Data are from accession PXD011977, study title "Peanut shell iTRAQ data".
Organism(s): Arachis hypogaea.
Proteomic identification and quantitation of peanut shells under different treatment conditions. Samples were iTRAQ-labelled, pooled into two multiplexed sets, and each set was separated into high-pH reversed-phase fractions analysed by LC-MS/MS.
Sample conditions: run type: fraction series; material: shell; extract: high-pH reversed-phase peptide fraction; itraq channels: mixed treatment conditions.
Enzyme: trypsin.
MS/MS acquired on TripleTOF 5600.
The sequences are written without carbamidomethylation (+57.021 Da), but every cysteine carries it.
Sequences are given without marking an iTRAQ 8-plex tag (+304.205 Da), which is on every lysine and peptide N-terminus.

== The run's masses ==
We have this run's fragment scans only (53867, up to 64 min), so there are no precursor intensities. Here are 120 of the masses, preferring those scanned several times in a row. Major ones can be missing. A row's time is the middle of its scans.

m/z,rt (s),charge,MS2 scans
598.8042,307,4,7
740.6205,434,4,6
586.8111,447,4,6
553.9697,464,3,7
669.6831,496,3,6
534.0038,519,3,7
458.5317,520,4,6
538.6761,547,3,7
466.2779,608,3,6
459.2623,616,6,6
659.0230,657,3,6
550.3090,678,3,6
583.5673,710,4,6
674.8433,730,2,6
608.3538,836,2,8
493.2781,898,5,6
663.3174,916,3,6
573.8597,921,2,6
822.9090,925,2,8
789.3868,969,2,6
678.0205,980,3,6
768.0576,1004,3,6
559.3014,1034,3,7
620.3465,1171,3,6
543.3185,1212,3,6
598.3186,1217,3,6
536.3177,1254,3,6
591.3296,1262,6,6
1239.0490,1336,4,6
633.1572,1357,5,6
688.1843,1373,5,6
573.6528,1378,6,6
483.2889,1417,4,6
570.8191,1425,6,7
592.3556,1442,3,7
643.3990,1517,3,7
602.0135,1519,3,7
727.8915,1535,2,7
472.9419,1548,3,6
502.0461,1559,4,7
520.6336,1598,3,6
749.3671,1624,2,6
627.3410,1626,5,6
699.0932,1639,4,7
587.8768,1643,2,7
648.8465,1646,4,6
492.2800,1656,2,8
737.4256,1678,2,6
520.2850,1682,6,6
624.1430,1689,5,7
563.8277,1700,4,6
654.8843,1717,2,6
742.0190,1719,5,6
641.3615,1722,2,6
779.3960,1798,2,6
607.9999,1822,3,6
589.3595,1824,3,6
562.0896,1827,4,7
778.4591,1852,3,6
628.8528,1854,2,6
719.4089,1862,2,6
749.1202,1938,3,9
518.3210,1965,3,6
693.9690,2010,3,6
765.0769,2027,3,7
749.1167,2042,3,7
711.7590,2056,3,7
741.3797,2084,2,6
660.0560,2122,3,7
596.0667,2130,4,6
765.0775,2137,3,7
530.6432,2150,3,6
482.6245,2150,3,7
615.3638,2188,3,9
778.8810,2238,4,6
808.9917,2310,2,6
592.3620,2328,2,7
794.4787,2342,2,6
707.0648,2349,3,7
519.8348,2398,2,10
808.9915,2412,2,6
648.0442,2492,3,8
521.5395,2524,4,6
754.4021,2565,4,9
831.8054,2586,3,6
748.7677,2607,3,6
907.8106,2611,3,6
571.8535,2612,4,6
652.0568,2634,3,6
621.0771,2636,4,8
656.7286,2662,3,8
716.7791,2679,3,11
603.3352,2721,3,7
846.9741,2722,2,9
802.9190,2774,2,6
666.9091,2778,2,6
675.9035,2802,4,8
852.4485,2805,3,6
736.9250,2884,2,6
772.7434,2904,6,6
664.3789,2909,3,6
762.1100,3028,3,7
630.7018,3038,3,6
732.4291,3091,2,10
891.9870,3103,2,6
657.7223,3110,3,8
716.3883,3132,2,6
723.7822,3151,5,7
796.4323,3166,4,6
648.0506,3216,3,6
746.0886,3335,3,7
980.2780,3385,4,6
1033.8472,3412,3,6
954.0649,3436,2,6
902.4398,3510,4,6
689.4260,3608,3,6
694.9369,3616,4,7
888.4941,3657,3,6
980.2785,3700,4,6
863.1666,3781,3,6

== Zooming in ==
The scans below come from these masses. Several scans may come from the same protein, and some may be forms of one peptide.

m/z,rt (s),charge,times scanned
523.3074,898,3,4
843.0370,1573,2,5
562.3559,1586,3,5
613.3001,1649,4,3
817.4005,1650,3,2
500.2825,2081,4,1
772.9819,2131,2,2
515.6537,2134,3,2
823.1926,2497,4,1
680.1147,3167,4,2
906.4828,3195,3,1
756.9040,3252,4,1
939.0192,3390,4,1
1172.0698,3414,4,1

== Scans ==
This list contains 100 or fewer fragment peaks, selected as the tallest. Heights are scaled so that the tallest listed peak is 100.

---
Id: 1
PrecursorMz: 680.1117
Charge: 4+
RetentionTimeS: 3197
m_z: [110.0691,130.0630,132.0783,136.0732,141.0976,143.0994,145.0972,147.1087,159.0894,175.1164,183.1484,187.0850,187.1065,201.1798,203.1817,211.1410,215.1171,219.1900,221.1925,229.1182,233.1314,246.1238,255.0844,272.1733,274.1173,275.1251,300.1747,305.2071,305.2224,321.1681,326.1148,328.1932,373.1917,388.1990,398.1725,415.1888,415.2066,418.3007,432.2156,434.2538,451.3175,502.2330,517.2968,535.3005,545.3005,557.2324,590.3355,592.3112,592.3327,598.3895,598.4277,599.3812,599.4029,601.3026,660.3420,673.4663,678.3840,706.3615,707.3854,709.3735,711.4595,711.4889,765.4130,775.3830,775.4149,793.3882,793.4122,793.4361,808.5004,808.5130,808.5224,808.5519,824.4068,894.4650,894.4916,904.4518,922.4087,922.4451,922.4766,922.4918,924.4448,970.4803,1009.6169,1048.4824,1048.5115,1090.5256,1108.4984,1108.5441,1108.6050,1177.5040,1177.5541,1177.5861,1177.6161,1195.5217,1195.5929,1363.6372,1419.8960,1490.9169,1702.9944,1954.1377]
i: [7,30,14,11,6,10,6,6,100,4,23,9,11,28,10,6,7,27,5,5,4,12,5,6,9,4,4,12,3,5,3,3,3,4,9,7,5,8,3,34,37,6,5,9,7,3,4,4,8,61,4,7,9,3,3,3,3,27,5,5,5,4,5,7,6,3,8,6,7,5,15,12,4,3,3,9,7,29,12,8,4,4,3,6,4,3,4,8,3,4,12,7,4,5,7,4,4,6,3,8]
Sequences that fit:
* ETGNSEWSWLDVSNPIFK, probability 99%
Protein: acylaminoacyl-peptidase (Ahy_B02g060597, A0A445AJ02)
Matched peaks: imm(W) at 159.09, b1 at 434.25, y1 at 451.32, b2-H2O at 517.30, b2 at 535.30, b3 at 592.33, y2 at 598.39, b4 at 706.36, y3 at 711.46, b5-H2O at 775.38, b5 at 793.39, y4 at 808.52, b6 at 922.45, y6 at 1009.62, b7-H2O at 1090.53, b8-H2O at 1177.55, b9-H2O at 1363.64

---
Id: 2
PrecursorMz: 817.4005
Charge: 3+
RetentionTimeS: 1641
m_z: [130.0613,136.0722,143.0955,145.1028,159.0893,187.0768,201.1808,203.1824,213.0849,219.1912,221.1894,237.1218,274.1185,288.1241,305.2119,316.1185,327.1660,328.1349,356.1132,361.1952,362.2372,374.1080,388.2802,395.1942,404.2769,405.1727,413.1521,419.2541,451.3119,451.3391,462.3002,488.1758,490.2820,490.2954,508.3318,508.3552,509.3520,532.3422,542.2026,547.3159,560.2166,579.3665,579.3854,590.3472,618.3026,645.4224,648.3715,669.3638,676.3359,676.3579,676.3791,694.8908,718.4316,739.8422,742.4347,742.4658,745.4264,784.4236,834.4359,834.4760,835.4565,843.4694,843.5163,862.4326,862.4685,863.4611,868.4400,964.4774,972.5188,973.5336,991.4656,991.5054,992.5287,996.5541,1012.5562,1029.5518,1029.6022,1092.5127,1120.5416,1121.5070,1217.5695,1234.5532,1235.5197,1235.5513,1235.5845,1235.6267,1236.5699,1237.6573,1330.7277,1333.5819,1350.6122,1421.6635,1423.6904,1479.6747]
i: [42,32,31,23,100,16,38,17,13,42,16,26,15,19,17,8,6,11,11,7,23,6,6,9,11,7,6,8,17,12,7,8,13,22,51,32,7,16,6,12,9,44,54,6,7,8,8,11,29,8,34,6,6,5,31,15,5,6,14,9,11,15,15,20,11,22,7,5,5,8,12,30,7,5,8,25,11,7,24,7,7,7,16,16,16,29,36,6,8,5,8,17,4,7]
Sequences that fit:
* GQGEWEEDWGETYAGK, probability 99%
Protein: acylaminoacyl-peptidase (Ahy_B02g060597, A0A445AJ02)
Matched peaks: imm(W) at 159.09, tag ion at 305.21, b1 at 362.24, y1 at 451.31, a2 at 462.30, internal EDWG at 488.18, b2 at 490.30, y2 at 508.33, b3 at 547.32, y3 at 579.39, b4 at 676.36, y4 at 742.43, a5 at 834.44, b5 at 862.43, y6 at 972.52, b6 at 991.47, y7 at 1029.55, b7 at 1120.54, b8 at 1235.55

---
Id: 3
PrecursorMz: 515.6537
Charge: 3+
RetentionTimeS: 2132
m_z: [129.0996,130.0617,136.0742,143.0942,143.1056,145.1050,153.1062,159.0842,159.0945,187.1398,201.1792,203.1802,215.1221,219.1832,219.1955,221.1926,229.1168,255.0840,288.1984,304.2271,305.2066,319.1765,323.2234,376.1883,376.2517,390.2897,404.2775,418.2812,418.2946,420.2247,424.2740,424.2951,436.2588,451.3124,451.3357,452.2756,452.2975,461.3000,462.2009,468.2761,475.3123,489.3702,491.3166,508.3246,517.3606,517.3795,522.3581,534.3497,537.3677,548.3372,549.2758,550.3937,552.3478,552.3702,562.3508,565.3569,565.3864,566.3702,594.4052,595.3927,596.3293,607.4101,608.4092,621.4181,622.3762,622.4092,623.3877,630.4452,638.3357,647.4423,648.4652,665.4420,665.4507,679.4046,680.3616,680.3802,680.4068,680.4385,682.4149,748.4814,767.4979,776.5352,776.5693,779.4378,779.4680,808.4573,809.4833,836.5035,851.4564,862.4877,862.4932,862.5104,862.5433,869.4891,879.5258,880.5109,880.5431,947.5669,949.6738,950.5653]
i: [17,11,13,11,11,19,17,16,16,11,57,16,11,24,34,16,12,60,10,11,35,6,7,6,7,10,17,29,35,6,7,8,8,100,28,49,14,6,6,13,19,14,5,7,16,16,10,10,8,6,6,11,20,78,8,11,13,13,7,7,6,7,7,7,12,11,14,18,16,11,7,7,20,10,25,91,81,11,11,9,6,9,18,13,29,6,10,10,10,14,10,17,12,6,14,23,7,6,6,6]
Sequences that fit:
* FLDVTLTK, probability 99%
Protein: CTP synthase (DS421_19g647470, A0A6B9V694)
Matched peaks: y5-H2O++ at 424.27, y1 at 451.31, b1 at 452.28, y2-H2O at 534.35, a2 at 537.37, y2 at 552.37, b2 at 565.36, y3-H2O at 647.44, y3 at 665.45, b3 at 680.38, y4-H2O at 748.48, b4 at 779.47, b5-H2O at 862.49, b5 at 880.51

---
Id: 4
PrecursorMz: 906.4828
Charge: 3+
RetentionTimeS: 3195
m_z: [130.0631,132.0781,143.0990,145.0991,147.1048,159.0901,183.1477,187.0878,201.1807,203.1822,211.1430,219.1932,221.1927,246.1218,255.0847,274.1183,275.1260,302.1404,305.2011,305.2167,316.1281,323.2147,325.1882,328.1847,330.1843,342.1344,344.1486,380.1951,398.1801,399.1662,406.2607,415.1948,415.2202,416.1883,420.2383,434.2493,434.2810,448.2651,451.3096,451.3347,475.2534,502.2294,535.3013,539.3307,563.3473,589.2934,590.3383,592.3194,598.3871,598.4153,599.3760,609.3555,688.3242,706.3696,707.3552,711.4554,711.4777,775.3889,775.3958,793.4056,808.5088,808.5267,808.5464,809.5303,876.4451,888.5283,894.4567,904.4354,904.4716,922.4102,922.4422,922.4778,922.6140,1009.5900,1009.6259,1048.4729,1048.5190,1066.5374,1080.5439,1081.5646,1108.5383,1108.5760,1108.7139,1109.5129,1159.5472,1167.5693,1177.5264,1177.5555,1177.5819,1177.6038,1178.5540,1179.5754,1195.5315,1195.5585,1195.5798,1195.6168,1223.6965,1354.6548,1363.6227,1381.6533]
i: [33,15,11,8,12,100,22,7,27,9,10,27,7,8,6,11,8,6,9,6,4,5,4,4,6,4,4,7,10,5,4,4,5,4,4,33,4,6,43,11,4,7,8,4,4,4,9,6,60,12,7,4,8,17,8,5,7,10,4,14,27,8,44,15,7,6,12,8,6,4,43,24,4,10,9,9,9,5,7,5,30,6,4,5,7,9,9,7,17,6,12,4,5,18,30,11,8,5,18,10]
The same neutral mass as scan 1, in a different charge state and at about the same time. Shared peaks include that scan's b2, b3, b4, b5, b6, y1, y2 and y4.
Sequences that fit:
* ETGNSEWSWLDVSNPIFK, probability 99%
Protein: acylaminoacyl-peptidase (Ahy_B02g060597, A0A445AJ02)
Matched peaks: imm(W) at 159.09, internal NPI at 325.19, internal LDV at 328.18, a1 at 406.26, internal LDVS at 415.22, b1 at 434.25, y1 at 451.31, internal SWLD at 502.23, b2 at 535.30, b3 at 592.32, y2 at 598.39, b4 at 706.37, y3 at 711.48, b5-H2O at 775.39, b5 at 793.41, y4 at 808.53, b6-H2O at 904.44, b6 at 922.44, y6 at 1009.59, b7 at 1108.54, b8-H2O at 1177.56, b8 at 1195.56, y8 at 1223.70, b9-H2O at 1363.62, b9 at 1381.65

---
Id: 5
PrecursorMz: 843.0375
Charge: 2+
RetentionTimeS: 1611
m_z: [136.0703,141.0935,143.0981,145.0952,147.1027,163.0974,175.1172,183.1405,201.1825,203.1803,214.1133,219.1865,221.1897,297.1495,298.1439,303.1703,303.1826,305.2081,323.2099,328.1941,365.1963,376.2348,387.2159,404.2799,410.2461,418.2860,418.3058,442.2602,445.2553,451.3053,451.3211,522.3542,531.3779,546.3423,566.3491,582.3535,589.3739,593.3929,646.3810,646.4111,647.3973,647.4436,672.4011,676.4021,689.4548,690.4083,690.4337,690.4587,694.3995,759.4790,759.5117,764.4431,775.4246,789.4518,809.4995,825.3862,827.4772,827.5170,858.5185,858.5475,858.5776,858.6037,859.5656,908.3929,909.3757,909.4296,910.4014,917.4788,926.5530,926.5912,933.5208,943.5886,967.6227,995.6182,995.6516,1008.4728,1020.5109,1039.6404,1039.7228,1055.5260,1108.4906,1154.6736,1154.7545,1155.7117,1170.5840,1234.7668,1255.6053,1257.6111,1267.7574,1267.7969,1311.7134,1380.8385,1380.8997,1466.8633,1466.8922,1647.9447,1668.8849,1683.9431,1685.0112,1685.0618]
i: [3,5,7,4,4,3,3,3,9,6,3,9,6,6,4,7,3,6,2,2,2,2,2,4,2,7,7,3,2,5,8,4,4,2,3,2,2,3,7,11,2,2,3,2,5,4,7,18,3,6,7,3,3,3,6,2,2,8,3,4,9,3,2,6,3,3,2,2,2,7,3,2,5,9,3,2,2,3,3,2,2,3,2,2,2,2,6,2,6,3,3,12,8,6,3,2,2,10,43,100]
Sequences that fit:
* LLDIVHPAAK, probability 90%
Protein: 3-hydroxy-3-methylglutaryl coenzyme A reductase (Ahy_A07g031576, A0A445C4E1)
Matched peaks: y1 at 451.32, y2 at 522.35, b2 at 531.38, b8++ at 582.35, y3 at 593.39, b3 at 646.41, y4 at 690.43, b4 at 759.48, y5 at 827.52, b5 at 858.55, y6 at 926.55, a6 at 967.62, b6 at 995.62, y7 at 1039.64, y8 at 1154.67, b9 at 1234.77, y9 at 1267.76

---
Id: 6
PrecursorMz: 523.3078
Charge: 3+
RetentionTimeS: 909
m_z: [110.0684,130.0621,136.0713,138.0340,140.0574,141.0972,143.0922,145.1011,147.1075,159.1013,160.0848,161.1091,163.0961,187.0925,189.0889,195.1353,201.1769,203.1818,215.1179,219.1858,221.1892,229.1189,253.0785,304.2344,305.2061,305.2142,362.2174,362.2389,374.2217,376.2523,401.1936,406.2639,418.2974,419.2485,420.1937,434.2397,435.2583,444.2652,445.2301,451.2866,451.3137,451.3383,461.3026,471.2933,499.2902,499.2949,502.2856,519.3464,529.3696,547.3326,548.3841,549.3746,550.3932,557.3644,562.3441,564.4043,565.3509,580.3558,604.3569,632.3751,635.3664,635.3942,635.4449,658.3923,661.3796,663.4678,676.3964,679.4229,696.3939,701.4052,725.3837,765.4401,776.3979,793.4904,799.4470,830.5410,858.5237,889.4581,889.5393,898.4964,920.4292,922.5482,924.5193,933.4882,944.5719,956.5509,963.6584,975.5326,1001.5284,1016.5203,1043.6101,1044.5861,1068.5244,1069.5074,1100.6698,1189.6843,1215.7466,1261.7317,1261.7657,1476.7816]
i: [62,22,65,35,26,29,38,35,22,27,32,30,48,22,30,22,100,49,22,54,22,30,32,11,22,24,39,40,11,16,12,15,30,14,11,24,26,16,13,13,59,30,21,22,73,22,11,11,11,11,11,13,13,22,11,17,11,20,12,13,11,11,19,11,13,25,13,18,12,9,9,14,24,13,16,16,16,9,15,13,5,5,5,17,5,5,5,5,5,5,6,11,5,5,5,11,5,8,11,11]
Sequences that fit:
* LADGNNDIK, probability 80%
Protein: Phospholipid-transporting ATPase (Ahy_A05g025567, A0A445D918), if the peptide is right
Matched peaks: b1 at 418.30, y1 at 451.31, y2 at 564.40, b3 at 604.36, b4 at 661.38, y3 at 679.42, b6 at 889.46

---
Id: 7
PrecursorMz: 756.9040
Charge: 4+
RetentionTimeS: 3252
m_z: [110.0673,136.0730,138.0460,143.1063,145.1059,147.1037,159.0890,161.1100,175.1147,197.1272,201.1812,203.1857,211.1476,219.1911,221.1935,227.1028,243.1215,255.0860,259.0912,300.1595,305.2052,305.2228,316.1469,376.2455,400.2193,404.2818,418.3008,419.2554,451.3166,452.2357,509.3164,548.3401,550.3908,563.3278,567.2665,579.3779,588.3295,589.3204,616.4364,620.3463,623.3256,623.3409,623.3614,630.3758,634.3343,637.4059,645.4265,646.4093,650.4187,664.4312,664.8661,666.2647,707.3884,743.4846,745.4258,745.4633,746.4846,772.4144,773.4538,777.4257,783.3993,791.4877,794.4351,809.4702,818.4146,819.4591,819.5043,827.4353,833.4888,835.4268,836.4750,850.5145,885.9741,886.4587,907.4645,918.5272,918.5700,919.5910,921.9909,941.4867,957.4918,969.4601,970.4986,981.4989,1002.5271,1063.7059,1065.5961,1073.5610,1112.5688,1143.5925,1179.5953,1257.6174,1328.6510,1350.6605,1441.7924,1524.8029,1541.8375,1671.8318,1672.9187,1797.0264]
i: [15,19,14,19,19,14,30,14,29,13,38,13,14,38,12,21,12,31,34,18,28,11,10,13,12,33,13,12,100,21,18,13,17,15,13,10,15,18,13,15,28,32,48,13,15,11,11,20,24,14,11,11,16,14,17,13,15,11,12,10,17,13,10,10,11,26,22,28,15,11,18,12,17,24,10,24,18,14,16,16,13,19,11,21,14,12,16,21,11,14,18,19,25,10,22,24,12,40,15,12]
Sequences that fit:
* IN[Deamidated]GETSVHNAITEVAAMMGENVK, probability 80%
Protein: Elongation factor Ts, mitochondrial (EFTS, A0A444YYV6), if the peptide is right
Matched peaks: b1 at 418.30, y1 at 451.32, y2 at 550.39, y3 at 664.43, y12-H2O++ at 783.40, b13-H2O++ at 827.44, b14++ at 885.97, b6 at 907.46, y15++ at 941.49, y7 at 1112.57, b8 at 1143.59, b9 at 1257.62, b10 at 1328.65, b12-H2O at 1524.80, b13 at 1671.83

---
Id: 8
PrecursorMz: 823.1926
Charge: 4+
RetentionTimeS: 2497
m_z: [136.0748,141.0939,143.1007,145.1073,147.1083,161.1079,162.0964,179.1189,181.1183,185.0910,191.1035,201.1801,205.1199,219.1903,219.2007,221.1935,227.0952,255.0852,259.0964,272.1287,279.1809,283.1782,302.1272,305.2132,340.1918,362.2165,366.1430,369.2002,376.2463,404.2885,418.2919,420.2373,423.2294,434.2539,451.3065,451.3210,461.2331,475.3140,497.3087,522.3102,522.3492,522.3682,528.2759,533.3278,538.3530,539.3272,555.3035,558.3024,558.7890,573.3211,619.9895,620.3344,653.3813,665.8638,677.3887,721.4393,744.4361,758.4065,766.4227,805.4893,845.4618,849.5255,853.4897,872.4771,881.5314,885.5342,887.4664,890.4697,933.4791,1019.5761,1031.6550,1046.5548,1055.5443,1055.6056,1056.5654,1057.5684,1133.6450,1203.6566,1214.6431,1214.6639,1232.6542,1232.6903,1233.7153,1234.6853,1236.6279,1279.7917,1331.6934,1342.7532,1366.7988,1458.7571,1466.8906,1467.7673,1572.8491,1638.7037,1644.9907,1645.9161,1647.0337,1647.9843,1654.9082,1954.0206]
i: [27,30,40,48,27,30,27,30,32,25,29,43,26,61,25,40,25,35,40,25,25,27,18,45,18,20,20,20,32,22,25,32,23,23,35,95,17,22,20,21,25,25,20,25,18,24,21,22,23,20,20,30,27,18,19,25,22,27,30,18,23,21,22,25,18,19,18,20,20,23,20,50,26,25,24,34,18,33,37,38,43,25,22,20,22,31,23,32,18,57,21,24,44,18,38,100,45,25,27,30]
Sequences that fit: no reliable match

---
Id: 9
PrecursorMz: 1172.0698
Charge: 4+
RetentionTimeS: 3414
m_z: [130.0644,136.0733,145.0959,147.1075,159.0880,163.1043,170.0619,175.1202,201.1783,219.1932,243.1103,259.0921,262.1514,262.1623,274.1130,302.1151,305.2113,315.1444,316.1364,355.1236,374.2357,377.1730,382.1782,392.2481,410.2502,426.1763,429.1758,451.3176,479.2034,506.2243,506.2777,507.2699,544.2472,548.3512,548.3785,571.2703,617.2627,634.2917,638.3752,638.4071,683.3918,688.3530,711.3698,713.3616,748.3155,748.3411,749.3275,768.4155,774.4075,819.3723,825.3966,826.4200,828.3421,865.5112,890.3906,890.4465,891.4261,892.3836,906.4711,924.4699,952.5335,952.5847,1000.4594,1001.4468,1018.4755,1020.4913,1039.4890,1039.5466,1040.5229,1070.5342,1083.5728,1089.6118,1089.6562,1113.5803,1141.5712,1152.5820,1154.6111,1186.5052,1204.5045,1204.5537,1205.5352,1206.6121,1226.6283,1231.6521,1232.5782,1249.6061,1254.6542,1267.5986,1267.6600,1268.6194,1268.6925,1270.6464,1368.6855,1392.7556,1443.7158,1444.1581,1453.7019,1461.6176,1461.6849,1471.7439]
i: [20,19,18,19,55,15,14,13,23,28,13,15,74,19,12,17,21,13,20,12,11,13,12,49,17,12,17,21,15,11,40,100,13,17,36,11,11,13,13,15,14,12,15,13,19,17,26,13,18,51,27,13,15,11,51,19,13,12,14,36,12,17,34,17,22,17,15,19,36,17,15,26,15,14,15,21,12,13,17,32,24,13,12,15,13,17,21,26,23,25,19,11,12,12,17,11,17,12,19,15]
Sequences that fit:
* SNGFGGVDLDWEYPSSDADRNNLALLLQEWQAANQEDSR, probability 90%
Protein: GH18 domain-containing protein (Ahy_A01g001338, A0A445EMV1)
Matched peaks: imm(Y) at 136.07, y1 at 175.12, y2 at 262.15, tag ion at 305.21, y3 at 377.17, b1 at 392.25, y4 at 506.22, b2 at 506.28, y5-NH3 at 617.26, y5 at 634.29, y6 at 748.32, y7 at 819.37, y8 at 890.39, b7-NH3 at 906.47, y9-H2O at 1000.46, y9-NH3 at 1001.45, b8-H2O at 1020.49, y10-H2O at 1186.51, y10 at 1204.55, b10-NH3 at 1249.61, y12 at 1461.62

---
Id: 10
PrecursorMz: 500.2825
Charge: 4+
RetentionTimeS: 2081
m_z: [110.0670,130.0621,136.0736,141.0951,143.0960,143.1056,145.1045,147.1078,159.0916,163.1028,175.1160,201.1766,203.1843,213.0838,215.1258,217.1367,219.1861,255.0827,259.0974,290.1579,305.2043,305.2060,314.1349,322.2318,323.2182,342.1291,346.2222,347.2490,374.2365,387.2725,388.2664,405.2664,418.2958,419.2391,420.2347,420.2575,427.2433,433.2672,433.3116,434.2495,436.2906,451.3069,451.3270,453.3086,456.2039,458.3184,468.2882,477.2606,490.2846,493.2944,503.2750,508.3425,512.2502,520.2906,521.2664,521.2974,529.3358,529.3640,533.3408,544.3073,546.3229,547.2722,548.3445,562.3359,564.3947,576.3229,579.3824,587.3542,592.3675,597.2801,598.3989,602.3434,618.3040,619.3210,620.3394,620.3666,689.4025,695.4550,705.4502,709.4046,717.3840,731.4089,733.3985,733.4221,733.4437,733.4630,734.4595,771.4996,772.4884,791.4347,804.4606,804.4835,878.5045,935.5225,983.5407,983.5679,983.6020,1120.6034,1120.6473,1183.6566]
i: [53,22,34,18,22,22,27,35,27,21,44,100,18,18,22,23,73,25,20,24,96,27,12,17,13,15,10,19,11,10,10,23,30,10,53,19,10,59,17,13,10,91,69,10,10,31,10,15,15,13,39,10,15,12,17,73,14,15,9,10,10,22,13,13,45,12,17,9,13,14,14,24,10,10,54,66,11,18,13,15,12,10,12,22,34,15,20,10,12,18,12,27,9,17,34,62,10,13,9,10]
Sequences that fit:
* QAGFGIHPDEIAAIVR, probability 90%
Protein: Calcium-transporting ATPase (Ahy_B06g080286, A0A444YHK9)
Matched peaks: y1 at 175.12, y3 at 387.27, a1 at 405.27, b1 at 433.27, y5 at 529.34, a3 at 533.34, b3-NH3 at 544.31, b6 at 878.50, y9 at 983.54, y10 at 1120.60

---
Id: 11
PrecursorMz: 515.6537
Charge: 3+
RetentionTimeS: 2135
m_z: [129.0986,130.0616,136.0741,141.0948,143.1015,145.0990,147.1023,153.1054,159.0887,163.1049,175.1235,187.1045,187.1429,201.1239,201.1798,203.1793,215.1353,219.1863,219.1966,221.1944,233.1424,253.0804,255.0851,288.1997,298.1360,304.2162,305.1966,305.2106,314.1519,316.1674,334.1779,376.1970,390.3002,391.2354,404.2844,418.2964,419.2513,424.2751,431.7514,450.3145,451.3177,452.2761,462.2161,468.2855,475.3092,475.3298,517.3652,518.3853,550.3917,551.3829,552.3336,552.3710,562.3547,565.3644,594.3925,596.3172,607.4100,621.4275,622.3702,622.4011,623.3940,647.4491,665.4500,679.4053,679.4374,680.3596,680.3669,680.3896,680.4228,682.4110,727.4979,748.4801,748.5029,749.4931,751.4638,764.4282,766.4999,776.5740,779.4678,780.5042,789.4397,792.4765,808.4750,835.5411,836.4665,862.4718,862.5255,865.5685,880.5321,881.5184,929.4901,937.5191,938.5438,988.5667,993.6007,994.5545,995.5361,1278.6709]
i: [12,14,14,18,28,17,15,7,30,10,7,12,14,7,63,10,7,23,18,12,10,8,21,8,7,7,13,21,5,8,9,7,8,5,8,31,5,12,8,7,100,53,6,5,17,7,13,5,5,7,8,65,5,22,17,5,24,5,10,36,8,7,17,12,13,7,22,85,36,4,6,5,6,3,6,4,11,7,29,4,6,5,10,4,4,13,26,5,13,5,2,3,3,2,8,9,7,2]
Same precursor as scan 3 and at about the same time. The peaks in common include that scan's b1, b2, b3, b4, y1, y2 and y3.
Sequences that fit:
* FLDVTLTK, probability 99%
Protein: CTP synthase (DS421_19g647470, A0A6B9V694)
Matched peaks: tag ion at 305.21, y5-H2O++ at 424.28, y1 at 451.32, b1 at 452.28, y2 at 552.37, b2 at 565.36, y3-H2O at 647.45, y3 at 665.45, b3 at 680.39, y4-H2O at 748.48, a4 at 751.46, y4 at 766.50, b4 at 779.47, y5 at 865.57, b6 at 993.60

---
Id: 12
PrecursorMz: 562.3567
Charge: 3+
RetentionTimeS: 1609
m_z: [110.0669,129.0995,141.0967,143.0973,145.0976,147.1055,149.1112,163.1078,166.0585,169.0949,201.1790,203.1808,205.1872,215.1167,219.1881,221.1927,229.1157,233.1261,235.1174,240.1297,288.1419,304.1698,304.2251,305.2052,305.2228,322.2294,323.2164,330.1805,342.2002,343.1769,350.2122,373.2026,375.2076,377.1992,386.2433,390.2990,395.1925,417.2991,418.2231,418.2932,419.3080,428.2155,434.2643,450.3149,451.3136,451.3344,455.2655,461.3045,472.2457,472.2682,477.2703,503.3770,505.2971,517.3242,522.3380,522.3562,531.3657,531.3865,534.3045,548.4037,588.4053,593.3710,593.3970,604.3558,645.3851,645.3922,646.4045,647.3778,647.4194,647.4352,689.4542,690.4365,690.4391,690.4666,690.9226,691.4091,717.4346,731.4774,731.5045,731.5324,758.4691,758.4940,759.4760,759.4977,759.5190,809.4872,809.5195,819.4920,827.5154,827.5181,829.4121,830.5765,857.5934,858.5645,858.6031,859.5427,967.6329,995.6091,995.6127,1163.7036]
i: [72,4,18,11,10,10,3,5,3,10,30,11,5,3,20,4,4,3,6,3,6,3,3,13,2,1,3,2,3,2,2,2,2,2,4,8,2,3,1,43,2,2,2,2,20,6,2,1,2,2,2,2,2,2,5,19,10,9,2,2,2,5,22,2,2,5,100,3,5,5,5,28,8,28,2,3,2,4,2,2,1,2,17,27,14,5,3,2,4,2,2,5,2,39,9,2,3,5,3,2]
Same neutral mass as scan 5, at another charge and at about the same time. Recurring here: that scan's b3, b5, b6, y1, y2, y3, y4 and y5.
Sequences that fit:
* LLDIVHPAAK, probability 99%
Protein: 3-hydroxy-3-methylglutaryl coenzyme A reductase (Ahy_A07g031576, A0A445C4E1)
Matched peaks: internal LDI at 342.20, a1 at 390.30, b1 at 418.29, y1 at 451.31, a2 at 503.38, y2 at 522.36, b2 at 531.39, y3 at 593.40, b3 at 646.40, y4 at 690.44, b4 at 759.50, y5 at 827.52, b5 at 858.56, b6 at 995.61, b8 at 1163.70

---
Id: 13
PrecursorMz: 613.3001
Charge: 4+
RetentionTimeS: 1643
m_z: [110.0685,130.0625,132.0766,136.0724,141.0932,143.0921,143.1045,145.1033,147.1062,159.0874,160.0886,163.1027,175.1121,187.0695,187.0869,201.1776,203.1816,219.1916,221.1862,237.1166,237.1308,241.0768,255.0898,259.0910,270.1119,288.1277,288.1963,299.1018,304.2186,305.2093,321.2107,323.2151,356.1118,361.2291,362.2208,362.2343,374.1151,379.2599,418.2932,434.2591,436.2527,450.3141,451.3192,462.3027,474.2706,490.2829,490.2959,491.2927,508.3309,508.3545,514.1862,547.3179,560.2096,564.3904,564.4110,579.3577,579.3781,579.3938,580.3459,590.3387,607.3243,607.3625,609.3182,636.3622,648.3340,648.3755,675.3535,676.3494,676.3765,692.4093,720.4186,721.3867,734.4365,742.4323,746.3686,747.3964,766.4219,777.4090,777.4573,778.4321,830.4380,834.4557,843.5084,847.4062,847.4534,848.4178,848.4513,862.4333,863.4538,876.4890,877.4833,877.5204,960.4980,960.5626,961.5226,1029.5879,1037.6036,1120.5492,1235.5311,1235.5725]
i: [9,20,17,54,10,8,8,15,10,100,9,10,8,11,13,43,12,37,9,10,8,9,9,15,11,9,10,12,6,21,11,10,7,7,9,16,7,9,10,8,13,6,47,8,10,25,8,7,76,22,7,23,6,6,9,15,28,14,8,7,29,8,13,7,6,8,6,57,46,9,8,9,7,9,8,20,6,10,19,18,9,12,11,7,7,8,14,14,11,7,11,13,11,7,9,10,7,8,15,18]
Same neutral mass as scan 2, in a different charge state and at about the same time. Shared peaks include that scan's b3, b4, b5, b8, y1, y2, y3 and y4.
Sequences that fit:
* GQGEWEEDWGETYAGK, probability 99%
Protein: acylaminoacyl-peptidase (Ahy_B02g060597, A0A445AJ02)
Matched peaks: b1 at 362.23, y1 at 451.32, a2 at 462.30, b2 at 490.30, y2 at 508.33, b3 at 547.32, y3 at 579.38, b4 at 676.35, y4 at 742.43, b5 at 862.43, b8 at 1235.53

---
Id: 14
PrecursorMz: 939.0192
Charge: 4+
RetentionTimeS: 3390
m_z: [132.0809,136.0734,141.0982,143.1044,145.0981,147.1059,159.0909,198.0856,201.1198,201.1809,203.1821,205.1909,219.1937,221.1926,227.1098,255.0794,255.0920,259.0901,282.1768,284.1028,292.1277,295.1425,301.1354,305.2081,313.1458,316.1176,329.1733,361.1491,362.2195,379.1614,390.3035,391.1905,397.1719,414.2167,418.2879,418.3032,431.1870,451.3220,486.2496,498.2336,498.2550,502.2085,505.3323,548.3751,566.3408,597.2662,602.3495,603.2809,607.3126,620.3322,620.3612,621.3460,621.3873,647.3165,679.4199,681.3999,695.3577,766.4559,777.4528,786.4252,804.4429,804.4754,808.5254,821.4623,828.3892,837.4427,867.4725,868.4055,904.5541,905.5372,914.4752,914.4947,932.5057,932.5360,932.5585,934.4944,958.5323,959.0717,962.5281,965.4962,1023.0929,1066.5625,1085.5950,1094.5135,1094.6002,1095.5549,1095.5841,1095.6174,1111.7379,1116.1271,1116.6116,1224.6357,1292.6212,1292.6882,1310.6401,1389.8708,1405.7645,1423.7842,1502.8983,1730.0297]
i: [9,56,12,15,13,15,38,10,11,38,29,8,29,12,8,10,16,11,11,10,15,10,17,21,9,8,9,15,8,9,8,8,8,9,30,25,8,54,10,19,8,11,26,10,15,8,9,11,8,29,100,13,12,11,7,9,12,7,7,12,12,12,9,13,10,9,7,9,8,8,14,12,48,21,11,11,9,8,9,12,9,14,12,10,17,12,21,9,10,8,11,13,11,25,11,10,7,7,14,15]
Sequences that fit:
* LSDPSQYQSIVDAEWNIIYDKLDK, probability 99%
Protein: 3-hydroxy-3-methylglutaryl coenzyme A reductase (Ahy_A07g031576, A0A445C4E1)
Matched peaks: imm(Y) at 136.07, imm(W) at 159.09, internal DAE at 316.12, internal SQY at 379.16, a1 at 390.30, internal WNI at 414.22, b1 at 418.30, y1 at 451.32, b2 at 505.33, y2 at 566.34, b3-H2O at 602.35, b3 at 620.36, y3 at 679.42, y14+++ at 777.45, b5-H2O at 786.43, b5 at 804.44, b6-H2O at 914.49, b6 at 932.51, parent-H2O++++ at 934.49, y11++ at 1023.09, b7 at 1095.55, y4 at 1111.74, y13++ at 1116.13, b9-H2O at 1292.62, b9 at 1310.64, b10-H2O at 1405.76, y7 at 1502.90, y9 at 1730.03

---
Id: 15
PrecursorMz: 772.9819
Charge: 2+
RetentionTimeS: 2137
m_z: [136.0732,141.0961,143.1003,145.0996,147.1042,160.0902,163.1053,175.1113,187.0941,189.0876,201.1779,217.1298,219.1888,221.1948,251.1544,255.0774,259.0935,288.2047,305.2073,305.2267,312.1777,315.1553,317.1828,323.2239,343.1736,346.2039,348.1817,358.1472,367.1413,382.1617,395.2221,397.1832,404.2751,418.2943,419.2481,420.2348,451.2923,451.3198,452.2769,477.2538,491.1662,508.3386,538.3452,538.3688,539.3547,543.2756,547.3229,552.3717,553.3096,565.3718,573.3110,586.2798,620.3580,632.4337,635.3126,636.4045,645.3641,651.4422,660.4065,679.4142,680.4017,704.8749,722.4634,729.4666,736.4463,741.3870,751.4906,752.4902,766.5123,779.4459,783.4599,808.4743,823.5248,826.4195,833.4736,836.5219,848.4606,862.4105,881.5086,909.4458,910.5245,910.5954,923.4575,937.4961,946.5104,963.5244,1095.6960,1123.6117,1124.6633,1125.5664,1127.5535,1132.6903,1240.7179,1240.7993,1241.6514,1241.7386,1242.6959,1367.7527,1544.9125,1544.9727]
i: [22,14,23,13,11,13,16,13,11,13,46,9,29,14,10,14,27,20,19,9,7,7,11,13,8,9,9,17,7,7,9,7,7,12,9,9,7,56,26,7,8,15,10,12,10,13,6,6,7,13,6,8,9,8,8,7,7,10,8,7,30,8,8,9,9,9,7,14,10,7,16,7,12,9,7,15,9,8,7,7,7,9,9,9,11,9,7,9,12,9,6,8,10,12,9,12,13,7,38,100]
Same neutral mass as scan 3, at another charge and at about the same time. The peaks in common include that scan's b1, y1 and y2.
Sequences that fit:
* FLDVTLTK, probability 90%
Protein: CTP synthase (DS421_19g647470, A0A6B9V694)
Matched peaks: y1 at 451.32, b1 at 452.28, y7-H2O++ at 538.35, y2 at 552.37, b2 at 565.37, b3 at 680.40, y4 at 766.51, b4 at 779.45, parent at 1544.97

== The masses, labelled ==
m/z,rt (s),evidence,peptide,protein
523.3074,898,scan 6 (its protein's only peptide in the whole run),LADGNNDIK (uncertain),"Phospholipid-transporting ATPase (A0A445D918), if the peptide is right (rests on one peptide)"
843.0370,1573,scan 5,LLDIVHPAAK,3-hydroxy-3-methylglutaryl coenzyme A reductase (A0A445C4E1)
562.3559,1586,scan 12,LLDIVHPAAK,3-hydroxy-3-methylglutaryl coenzyme A reductase (A0A445C4E1)
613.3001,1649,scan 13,GQGEWEEDWGETYAGK,acylaminoacyl-peptidase (A0A445AJ02)
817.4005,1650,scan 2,GQGEWEEDWGETYAGK,acylaminoacyl-peptidase (A0A445AJ02)
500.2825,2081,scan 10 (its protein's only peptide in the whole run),QAGFGIHPDEIAAIVR,Calcium-transporting ATPase (A0A444YHK9) (rests on one peptide)
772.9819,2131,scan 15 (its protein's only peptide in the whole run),FLDVTLTK,CTP synthase (A0A6B9V694) (rests on one peptide)
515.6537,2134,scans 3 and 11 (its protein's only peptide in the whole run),FLDVTLTK,CTP synthase (A0A6B9V694) (rests on one peptide)
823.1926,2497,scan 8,unlabelled,-
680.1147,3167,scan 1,ETGNSEWSWLDVSNPIFK,acylaminoacyl-peptidase (A0A445AJ02)
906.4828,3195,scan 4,ETGNSEWSWLDVSNPIFK,acylaminoacyl-peptidase (A0A445AJ02)
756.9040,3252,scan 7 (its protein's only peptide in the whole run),IN[Deamidated]GETSVHNAITEVAAMMGENVK (uncertain),"EFTS, if the peptide is right (rests on one peptide)"
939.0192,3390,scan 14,LSDPSQYQSIVDAEWNIIYDKLDK,3-hydroxy-3-methylglutaryl coenzyme A reductase (A0A445C4E1)
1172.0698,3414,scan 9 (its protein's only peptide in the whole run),SNGFGGVDLDWEYPSSDADRNNLALLLQEWQAANQEDSR,GH18 domain-containing protein (A0A445EMV1) (rests on one peptide)

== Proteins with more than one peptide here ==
- Scans 1, 2, 4 and 13: 2 peptides of acylaminoacyl-peptidase (Ahy_B02g060597, A0A445AJ02). These scans cover residues 199-214 and 469-486 of its 772 residues.
- Scans 5, 12 and 14: 2 peptides of 3-hydroxy-3-methylglutaryl coenzyme A reductase (Ahy_A07g031576, A0A445C4E1). These scans cover residues 703-712 and 892-915 of its 1195 residues.